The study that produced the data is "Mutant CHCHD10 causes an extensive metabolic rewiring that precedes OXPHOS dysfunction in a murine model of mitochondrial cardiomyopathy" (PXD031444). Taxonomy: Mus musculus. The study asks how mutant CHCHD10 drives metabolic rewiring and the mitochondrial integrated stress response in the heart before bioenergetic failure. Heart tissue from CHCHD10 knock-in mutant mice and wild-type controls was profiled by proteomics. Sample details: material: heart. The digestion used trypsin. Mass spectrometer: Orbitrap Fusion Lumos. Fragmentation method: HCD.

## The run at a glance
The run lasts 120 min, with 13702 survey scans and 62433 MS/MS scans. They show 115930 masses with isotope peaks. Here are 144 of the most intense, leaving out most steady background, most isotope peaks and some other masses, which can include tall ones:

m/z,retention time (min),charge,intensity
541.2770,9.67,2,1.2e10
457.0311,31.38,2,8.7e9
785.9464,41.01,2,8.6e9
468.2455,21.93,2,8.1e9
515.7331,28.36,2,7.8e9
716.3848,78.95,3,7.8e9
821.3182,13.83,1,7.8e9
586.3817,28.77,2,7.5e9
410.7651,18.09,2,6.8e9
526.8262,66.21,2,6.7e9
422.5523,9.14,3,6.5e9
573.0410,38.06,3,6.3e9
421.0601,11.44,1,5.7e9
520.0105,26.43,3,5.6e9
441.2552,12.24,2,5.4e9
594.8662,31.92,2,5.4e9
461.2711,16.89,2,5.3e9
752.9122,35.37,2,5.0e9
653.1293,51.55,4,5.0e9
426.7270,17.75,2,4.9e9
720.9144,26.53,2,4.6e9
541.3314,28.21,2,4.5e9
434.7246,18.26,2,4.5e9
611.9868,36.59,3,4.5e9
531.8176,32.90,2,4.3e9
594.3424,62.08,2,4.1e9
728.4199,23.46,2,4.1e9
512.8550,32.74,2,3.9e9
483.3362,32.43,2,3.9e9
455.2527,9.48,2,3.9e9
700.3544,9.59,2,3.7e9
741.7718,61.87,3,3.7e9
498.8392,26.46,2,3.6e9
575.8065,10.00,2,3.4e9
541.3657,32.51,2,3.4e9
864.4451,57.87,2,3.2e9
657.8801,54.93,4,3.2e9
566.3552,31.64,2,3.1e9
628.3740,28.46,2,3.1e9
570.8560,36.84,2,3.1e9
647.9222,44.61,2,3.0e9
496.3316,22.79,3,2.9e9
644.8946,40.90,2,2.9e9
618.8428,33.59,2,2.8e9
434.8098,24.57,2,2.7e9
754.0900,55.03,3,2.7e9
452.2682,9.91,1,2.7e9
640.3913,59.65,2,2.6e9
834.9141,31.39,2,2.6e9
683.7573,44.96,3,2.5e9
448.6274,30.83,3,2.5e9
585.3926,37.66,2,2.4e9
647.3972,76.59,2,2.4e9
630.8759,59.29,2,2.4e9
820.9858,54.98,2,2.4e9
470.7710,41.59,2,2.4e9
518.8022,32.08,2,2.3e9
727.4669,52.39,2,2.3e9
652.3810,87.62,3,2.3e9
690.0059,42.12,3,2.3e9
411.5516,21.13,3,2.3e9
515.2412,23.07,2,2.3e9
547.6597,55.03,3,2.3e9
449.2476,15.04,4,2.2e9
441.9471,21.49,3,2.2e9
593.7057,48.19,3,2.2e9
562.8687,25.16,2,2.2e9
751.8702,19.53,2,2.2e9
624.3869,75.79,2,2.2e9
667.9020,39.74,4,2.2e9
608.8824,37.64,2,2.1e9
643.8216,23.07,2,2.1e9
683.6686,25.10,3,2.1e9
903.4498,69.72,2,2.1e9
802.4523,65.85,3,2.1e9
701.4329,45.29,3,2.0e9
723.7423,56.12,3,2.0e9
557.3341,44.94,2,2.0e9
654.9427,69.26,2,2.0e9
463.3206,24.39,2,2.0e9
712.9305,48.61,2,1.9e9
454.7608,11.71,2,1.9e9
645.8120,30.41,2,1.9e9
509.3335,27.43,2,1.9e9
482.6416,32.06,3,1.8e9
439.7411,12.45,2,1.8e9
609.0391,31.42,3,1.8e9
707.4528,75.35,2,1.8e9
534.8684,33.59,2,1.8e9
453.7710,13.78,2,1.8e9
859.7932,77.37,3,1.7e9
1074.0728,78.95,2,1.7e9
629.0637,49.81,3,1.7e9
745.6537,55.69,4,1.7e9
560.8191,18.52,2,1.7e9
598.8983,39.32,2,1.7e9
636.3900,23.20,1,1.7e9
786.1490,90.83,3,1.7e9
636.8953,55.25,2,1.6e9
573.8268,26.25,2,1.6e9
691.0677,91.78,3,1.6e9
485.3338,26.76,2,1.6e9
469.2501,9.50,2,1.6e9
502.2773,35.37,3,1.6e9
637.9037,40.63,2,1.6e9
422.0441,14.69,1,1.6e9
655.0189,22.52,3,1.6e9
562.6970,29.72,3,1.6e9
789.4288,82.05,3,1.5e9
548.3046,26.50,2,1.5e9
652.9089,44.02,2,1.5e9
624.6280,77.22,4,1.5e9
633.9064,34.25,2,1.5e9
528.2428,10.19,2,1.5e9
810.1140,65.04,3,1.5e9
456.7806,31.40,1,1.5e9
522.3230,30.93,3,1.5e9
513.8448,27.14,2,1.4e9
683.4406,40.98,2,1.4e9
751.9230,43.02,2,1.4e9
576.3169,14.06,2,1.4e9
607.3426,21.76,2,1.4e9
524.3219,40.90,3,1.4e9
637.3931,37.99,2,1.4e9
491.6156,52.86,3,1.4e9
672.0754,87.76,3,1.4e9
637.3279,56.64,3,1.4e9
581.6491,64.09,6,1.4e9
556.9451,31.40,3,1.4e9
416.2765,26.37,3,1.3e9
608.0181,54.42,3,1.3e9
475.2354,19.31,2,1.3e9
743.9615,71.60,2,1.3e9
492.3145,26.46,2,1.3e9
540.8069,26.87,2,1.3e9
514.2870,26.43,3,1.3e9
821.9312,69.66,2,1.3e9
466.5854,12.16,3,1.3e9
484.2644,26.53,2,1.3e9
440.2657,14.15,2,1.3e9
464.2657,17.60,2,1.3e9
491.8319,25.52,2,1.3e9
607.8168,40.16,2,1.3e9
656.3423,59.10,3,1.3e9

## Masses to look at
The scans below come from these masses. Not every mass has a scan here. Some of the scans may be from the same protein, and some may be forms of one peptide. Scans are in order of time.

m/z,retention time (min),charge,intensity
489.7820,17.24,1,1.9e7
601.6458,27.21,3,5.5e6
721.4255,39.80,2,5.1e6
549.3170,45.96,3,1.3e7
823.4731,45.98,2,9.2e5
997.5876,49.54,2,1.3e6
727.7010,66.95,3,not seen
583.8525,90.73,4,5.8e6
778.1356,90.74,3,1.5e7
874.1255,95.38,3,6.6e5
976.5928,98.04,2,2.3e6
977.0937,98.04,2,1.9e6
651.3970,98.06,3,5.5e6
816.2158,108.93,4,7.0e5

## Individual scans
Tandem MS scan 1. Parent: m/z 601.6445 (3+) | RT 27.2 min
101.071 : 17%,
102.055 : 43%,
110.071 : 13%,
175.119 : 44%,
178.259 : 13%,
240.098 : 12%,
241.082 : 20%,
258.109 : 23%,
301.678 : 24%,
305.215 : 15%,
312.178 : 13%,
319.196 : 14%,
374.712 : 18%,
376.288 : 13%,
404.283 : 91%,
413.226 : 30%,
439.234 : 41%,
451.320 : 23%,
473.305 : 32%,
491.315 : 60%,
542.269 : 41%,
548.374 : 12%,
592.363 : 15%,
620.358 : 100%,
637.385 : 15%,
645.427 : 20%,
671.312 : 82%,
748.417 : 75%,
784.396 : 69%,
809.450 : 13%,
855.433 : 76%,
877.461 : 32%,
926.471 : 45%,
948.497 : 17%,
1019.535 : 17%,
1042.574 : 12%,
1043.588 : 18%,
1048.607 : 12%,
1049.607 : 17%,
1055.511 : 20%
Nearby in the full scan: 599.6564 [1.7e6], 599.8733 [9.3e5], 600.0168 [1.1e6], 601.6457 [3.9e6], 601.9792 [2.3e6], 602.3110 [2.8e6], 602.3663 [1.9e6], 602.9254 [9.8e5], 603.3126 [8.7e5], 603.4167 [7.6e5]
Proposed sequence: (tmtpro)-VSEQEAALEETHR
Probability: 99%
Protein: Dystrophin (Dmd, P11531)
Fragment assignments: b3 = 620.36, b1 = 404.28, y5 = 671.31, y7 = 855.43, b4 = 748.42, y6 = 784.40, b2 = 491.32, y8 = 926.47, y1 = 175.12, imm E = 102.06, y4 = 542.27, b5 = 877.46, b2-H2O = 473.31, y3 = 413.23, internal-EQ = 258.11, y9 = 1055.51, b6 = 948.50, b7 = 1019.54, imm Q = 101.07, a3 = 592.36, cleaved tag = 305.22, y2 = 312.18, a1 = 376.29, imm H = 110.07, internal-EQ-H2O = 240.10

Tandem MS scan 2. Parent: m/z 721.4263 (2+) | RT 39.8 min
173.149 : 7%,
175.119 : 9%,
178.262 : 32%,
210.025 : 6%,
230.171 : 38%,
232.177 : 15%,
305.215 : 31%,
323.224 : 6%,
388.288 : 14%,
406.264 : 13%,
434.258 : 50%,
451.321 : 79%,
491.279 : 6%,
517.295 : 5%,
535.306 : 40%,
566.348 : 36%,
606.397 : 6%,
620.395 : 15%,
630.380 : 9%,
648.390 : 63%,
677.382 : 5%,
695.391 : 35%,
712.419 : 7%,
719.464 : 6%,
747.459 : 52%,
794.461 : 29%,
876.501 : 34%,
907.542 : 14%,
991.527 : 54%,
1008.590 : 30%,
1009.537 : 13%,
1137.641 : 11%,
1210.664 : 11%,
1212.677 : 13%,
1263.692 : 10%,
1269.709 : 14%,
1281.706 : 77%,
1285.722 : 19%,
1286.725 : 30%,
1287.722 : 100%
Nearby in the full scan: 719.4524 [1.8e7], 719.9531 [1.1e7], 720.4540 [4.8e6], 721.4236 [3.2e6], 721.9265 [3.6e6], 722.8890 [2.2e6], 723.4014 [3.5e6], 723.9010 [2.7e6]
Proposed sequence: (tmtpro)-ETLVEDK(tmtpro)
Probability: 99%
Protein: Dystrophin (Dmd, P11531)
Fragment assignments: y1 = 451.32, b3 = 648.39, b6 = 991.53, b4 = 747.46, b1 = 434.26, b2 = 535.31, y2 = 566.35, y3 = 695.39, b5 = 876.50, cleaved tag = 305.22, y6 = 1008.59, y4 = 794.46, a3 = 620.40, y5 = 907.54, a1 = 406.26, b3-H2O = 630.38, prec-H2O²⁺ = 712.42, a4 = 719.46, y3-H2O = 677.38, b2-H2O = 517.30

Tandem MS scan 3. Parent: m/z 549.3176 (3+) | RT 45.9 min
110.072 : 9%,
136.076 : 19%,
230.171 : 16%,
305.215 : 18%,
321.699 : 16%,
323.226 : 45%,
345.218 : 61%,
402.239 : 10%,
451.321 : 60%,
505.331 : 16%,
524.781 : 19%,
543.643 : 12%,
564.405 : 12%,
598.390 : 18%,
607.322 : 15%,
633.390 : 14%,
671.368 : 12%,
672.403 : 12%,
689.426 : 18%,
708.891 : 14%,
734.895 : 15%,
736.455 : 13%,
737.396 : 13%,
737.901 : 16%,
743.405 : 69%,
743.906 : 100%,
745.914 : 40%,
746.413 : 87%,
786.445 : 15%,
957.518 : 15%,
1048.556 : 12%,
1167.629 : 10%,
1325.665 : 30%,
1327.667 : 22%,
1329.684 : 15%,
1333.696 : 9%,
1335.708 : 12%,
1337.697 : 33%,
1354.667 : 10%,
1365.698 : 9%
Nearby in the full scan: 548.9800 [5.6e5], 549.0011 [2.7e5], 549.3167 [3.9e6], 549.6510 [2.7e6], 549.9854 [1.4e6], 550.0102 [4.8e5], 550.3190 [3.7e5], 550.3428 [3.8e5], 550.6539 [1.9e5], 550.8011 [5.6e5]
Proposed sequence: (tmtpro)-RLDNMNFK(tmtpro)
Probability: 99%
Protein: Dystrophin (Dmd, P11531)
Fragment assignments: b3²⁺ = 345.22, y1 = 451.32, b6²⁺ = 524.78, cleaved tag = 305.22, y2 = 598.39, b3 = 689.43, y5 = 957.52, b4-NH3 = 786.45, prec-NH3³⁺ = 543.64, b6 = 1048.56, b3-NH3 = 672.40, b4²⁺ = 402.24

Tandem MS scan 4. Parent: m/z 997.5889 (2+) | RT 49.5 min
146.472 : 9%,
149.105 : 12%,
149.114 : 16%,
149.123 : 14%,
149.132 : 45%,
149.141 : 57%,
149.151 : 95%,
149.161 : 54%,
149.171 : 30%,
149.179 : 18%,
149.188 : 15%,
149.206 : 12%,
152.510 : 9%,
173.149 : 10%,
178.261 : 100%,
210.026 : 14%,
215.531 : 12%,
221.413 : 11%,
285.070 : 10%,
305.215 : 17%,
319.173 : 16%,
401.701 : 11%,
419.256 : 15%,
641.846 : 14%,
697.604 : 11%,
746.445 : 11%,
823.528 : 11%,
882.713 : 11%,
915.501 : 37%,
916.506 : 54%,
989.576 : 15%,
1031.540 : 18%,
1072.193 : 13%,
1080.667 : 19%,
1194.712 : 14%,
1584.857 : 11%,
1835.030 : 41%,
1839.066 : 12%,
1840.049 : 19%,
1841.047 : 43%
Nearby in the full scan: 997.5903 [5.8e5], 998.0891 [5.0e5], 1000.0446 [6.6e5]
Proposed sequence: (tmtpro)-NIK(tmtpro)DNLQQISGR
Probability: 70%
Not ruled out: anything else [30%]
Protein: Dystrophin (Dmd, P11531), if the peptide is right
Fragment assignments: y8 = 915.50, cleaved tag = 305.22, y3 = 319.17, b1 = 419.26

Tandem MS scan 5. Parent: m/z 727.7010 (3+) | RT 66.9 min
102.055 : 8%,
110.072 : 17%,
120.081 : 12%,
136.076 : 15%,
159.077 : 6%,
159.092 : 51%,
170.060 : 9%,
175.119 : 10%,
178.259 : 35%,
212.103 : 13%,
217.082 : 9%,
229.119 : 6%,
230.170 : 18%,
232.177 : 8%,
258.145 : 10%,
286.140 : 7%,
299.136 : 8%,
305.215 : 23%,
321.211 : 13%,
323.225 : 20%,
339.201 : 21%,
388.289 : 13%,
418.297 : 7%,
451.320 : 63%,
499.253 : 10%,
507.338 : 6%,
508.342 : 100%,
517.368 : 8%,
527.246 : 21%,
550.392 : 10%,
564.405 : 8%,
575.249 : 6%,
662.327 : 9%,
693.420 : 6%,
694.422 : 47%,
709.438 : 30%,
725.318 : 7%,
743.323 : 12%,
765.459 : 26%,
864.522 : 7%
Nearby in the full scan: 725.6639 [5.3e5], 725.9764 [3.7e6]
Proposed sequence: SAVEGMPSNLDSEVAWGK(tmtpro)
Probability: 90%
Protein: Dystrophin (Dmd, P11531)
Fragment assignments: y2 = 508.34, y1 = 451.32, imm W = 159.09, y3 = 694.42, y4 = 765.46, cleaved tag = 305.22, internal-PSNLD = 527.25, y3-NH3²⁺ = 339.20, b3 = 258.15, internal-SE = 217.08, internal-PSN = 299.14, imm E = 102.06, y5 = 864.52, internal-VEG = 286.14, b2 = 159.08, internal-VE = 229.12, b6 = 575.25

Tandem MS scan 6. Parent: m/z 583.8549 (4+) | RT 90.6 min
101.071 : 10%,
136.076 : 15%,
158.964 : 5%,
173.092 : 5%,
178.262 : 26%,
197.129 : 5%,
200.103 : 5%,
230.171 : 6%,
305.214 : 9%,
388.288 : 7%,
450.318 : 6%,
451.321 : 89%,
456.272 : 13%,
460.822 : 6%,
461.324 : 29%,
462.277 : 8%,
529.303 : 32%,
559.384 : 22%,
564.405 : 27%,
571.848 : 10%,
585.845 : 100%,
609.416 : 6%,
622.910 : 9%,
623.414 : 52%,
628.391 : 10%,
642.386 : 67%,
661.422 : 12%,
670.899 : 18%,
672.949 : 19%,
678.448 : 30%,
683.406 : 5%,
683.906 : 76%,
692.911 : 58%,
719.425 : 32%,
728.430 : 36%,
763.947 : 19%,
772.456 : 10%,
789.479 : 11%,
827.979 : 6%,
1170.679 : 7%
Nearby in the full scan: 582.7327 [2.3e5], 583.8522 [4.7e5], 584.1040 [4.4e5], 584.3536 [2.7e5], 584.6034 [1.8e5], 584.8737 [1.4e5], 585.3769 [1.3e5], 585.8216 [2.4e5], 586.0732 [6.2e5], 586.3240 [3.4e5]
Proposed sequence: (tmtpro)-RPQLEELITAAQNLK(tmtpro)
Probability: 99%
Protein: Dystrophin (Dmd, P11531)
Fragment assignments: b7²⁺ = 585.85, y1 = 451.32, b9-H2O²⁺ = 683.91, b8²⁺ = 642.39, b9²⁺ = 692.91, b10²⁺ = 728.43, b10-H2O²⁺ = 719.43, b6²⁺ = 529.30, y3 = 678.45, y2 = 564.41, b11²⁺ = 763.95, b5-NH3²⁺ = 456.27, y3-NH3 = 661.42, y4-NH3 = 789.48, imm Q = 101.07, cleaved tag = 305.21, b7 = 1170.68, b12²⁺ = 827.98, internal-TA = 173.09, internal-AQ = 200.10

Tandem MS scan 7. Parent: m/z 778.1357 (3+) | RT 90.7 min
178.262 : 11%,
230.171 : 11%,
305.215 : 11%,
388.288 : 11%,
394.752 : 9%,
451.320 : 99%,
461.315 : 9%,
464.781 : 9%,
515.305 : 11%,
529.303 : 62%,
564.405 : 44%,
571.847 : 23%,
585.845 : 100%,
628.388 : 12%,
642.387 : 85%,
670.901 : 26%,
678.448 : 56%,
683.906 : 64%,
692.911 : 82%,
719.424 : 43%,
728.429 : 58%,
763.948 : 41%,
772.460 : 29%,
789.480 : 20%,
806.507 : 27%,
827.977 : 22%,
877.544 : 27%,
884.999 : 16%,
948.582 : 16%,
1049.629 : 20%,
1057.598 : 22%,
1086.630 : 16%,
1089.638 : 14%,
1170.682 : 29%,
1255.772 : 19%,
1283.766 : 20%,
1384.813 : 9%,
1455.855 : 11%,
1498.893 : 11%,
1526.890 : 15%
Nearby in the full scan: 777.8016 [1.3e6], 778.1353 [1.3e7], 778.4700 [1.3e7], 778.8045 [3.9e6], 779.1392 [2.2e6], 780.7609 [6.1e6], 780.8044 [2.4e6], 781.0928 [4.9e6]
Same neutral mass as scan 6, at another charge and at about the same time. The peaks in common include that scan's b8²⁺, b9²⁺, b10²⁺, b11²⁺, b12²⁺, y1, y2 and y3.
Proposed sequence: (tmtpro)-RPQLEELITAAQNLK(tmtpro)
Probability: 99%
Protein: Dystrophin (Dmd, P11531)
Fragment assignments: b7²⁺ = 585.85, y1 = 451.32, b8²⁺ = 642.39, b9²⁺ = 692.91, b9-H2O²⁺ = 683.91, b6²⁺ = 529.30, b10²⁺ = 728.43, y3 = 678.45, y2 = 564.41, b10-H2O²⁺ = 719.42, b11²⁺ = 763.95, prec-NH3³⁺ = 772.46, b7 = 1170.68, y4 = 806.51, y5 = 877.54, b6 = 1057.60, b12²⁺ = 827.98, y4-NH3 = 789.48, y7 = 1049.63, b8 = 1283.77, a8 = 1255.77, b13²⁺ = 885.00, y6 = 948.58, b11 = 1526.89, b10 = 1455.86, a11 = 1498.89, cleaved tag = 305.22, b9 = 1384.81, b1 = 461.32, b5²⁺ = 464.78

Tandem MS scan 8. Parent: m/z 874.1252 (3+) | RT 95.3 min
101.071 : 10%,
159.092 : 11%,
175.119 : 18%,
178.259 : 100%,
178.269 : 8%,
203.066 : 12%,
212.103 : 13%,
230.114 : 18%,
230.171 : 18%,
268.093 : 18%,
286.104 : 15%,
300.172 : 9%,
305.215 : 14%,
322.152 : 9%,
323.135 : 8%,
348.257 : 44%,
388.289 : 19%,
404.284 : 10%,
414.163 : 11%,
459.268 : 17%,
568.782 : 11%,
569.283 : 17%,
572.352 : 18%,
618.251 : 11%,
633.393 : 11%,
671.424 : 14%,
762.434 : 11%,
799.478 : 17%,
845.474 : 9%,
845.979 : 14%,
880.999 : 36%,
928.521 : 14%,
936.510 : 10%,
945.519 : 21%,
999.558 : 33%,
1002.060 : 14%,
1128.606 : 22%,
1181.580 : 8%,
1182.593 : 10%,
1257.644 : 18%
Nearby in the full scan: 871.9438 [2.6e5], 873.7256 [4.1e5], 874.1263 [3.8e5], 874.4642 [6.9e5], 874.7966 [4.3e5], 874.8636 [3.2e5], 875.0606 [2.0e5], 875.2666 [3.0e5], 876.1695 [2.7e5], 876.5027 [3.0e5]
Proposed sequence: DSTQWLEAK(tmtpro)EEAEQVIGQVR
Probability: 99%
Protein: Dystrophin (Dmd, P11531)
Fragment assignments: y13²⁺ = 881.00, y9 = 999.56, y10 = 1128.61, y14²⁺ = 945.52, y1 = 175.12, y5 = 572.35, y11 = 1257.64, internal-TQ = 230.11, y7 = 799.48, y4 = 459.27, b3-H2O = 286.10, y6 = 671.42, y8 = 928.52, y15²⁺ = 1002.06, cleaved tag = 305.22, y12²⁺ M+1 = 845.98, internal-TQ-H2O = 212.10, b2 = 203.07, internal-EAK(tmtpro) = 633.39, b4-H2O = 414.16, imm W = 159.09, b5 = 618.25, internal-EAK(tmtpro)E = 762.43, imm Q = 101.07, y14-H2O²⁺ = 936.51, y12²⁺ = 845.47, internal-WL = 300.17

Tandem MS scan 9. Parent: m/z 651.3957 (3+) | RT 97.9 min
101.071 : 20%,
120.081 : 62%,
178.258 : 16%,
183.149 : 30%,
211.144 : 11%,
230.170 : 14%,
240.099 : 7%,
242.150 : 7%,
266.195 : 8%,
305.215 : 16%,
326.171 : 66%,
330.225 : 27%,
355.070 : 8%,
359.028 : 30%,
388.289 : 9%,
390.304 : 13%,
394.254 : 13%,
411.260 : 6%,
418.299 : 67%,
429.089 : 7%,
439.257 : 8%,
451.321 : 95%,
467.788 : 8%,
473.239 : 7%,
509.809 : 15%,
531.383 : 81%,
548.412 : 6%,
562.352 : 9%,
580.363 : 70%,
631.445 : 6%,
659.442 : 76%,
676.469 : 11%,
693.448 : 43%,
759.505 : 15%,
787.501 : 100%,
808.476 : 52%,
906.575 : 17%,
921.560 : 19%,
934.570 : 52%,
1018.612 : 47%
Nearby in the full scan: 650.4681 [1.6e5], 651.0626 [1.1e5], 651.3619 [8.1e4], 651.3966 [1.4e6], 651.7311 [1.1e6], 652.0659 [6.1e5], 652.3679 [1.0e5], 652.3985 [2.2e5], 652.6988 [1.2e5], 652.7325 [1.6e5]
Proposed sequence: (tmtpro)-LLQQFPLDLEK(tmtpro)
Probability: 99%
Protein: Dystrophin (Dmd, P11531)
Fragment assignments: b4 = 787.50, y1 = 451.32, b2 = 531.38, b3 = 659.44, y2 = 580.36, b1 = 418.30, internal-PLD = 326.17, imm F = 120.08, y4 = 808.48, b5 = 934.57, y6 = 1018.61, y3 = 693.45, internal-PL-CO = 183.15, imm Q = 101.07, y5 = 921.56, a5 = 906.58, cleaved tag = 305.22, a4 = 759.51, y6²⁺ = 509.81, a1 = 390.30, internal-PL = 211.14, y2-H2O = 562.35, internal-PLDL = 439.26, internal-FPLD = 473.24, internal-LQ = 242.15, a3 = 631.45

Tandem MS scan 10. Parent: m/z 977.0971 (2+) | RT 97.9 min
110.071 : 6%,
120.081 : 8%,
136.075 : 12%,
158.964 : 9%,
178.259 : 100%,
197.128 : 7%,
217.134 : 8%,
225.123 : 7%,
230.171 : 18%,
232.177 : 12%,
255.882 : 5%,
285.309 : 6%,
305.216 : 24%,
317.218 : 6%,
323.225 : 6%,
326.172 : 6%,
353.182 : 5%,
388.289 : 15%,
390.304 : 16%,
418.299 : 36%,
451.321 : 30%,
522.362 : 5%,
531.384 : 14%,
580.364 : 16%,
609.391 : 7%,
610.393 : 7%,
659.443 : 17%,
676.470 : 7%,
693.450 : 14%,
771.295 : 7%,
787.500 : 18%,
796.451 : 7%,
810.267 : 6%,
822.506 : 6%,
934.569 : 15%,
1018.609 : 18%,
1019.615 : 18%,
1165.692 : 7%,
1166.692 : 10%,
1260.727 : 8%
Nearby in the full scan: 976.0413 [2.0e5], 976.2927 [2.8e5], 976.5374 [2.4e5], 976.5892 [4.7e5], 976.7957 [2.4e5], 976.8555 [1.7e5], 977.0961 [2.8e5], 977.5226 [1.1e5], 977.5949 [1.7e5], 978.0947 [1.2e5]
Proposed sequence: (tmtpro)-LLQQFPLDLEK(tmtpro) selected as M+1
Probability: 99%
Protein: Dystrophin (Dmd, P11531)
Fragment assignments: b1 = 418.30, y1 = 451.32, cleaved tag = 305.22, b4 = 787.50, y6 M+1 = 1019.62, y6 = 1018.61, b3 = 659.44, a1 = 390.30, y2 = 580.36, b5 = 934.57, b2 = 531.38, y3 = 693.45, imm F = 120.08, internal-PLD = 326.17

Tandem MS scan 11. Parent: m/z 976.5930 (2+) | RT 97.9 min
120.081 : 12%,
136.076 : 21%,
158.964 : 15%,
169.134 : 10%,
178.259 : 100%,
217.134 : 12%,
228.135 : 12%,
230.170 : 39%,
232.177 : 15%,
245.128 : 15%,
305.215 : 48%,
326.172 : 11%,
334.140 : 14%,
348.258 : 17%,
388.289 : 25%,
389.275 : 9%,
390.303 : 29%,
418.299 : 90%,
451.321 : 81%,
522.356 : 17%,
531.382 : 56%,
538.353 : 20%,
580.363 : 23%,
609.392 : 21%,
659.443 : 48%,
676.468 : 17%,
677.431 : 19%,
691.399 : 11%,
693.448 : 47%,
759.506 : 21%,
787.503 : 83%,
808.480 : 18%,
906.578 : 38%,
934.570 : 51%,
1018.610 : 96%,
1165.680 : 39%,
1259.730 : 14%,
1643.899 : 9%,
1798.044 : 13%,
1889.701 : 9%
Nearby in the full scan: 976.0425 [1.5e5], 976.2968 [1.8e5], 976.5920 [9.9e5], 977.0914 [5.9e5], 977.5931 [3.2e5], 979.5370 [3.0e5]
Same neutral mass as scan 9, in a different charge state and at about the same time. Shared peaks include scan 9's b3, b4, b5, y1, y2, y3, y4 and y6.
Proposed sequence: (tmtpro)-LLQQFPLDLEK(tmtpro)
Probability: 99%
Protein: Dystrophin (Dmd, P11531)
Fragment assignments: y6 = 1018.61, b1 = 418.30, b4 = 787.50, y1 = 451.32, b2 = 531.38, b5 = 934.57, cleaved tag = 305.22, b3 = 659.44, y3 = 693.45, y7 = 1165.68, a5 = 906.58, a1 = 390.30, y2 = 580.36, a4 = 759.51, y4 = 808.48, internal-FP = 245.13, b8 = 1259.73, internal-FP-CO = 217.13, imm F = 120.08, internal-PLD = 326.17

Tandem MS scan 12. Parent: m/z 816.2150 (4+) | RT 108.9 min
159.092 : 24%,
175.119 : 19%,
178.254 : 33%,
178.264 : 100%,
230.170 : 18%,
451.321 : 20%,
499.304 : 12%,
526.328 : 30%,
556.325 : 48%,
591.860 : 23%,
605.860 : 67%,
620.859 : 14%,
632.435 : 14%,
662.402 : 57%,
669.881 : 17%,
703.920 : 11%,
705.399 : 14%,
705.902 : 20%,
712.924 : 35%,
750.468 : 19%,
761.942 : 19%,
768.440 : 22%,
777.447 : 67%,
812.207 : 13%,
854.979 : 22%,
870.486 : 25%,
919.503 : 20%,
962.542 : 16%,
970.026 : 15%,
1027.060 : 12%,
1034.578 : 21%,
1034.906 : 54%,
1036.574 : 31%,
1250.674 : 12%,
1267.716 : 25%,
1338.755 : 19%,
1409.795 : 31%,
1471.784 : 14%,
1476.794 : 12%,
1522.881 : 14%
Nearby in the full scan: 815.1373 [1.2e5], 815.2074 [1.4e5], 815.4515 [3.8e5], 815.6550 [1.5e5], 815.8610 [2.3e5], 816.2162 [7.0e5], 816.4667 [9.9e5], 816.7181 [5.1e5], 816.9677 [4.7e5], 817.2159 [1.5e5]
Proposed sequence: (tmtpro)-K(tmtpro)EMNVLTEWLAATDTELTK(tmtpro)R
Probability: 99%
Protein: Dystrophin (Dmd, P11531)
Fragment assignments: b5²⁺ = 605.86, b8²⁺ = 777.45, b6²⁺ = 662.40, b4²⁺ = 556.33, b7²⁺ = 712.92, y10 = 1409.80, y6²⁺ = 526.33, y8 = 1267.72, b9²⁺ = 870.49, imm W = 159.09, b8-H2O²⁺ = 768.44, y12²⁺ = 854.98, y13²⁺ = 919.50, y10²⁺ M+1 = 705.90, y11²⁺ = 761.94, y1 = 175.12, y9 = 1338.76, y9²⁺ = 669.88, b11²⁺ = 962.54, y14²⁺ = 970.03, y10²⁺ = 705.40, y11 = 1522.88, b3²⁺ = 499.30, b7-H2O²⁺ = 703.92

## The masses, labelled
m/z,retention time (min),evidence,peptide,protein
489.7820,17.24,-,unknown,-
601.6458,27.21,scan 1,(tmtpro)-VSEQEAALEETHR,Dmd
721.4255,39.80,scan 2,(tmtpro)-ETLVEDK(tmtpro),Dmd
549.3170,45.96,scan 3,(tmtpro)-RLDNMNFK(tmtpro),Dmd
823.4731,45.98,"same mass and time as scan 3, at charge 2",(tmtpro)-RLDNMNFK(tmtpro),Dmd
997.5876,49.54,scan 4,(tmtpro)-NIK(tmtpro)DNLQQISGR (uncertain),"Dmd, if the peptide is right"
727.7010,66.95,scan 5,SAVEGMPSNLDSEVAWGK(tmtpro),Dmd
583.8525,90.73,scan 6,(tmtpro)-RPQLEELITAAQNLK(tmtpro),Dmd
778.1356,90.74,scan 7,(tmtpro)-RPQLEELITAAQNLK(tmtpro),Dmd
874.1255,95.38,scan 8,DSTQWLEAK(tmtpro)EEAEQVIGQVR,Dmd
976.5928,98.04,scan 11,(tmtpro)-LLQQFPLDLEK(tmtpro),Dmd
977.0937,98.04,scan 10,(tmtpro)-LLQQFPLDLEK(tmtpro) selected as M+1,Dmd
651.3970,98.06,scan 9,(tmtpro)-LLQQFPLDLEK(tmtpro),Dmd
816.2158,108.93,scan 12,(tmtpro)-K(tmtpro)EMNVLTEWLAATDTELTK(tmtpro)R,Dmd

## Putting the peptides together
- Scans 1, 2, 3, 5, 6, 7, 8, 9, 10, 11 and 12: 8 peptides of Dystrophin (Dmd, P11531). These scans cover residues 1580-1617, 1648-1654, 2517-2531, 2574-2593, 2670-2693 and 2771-2778 of its 3678 residues. Scan 4 may belong here too.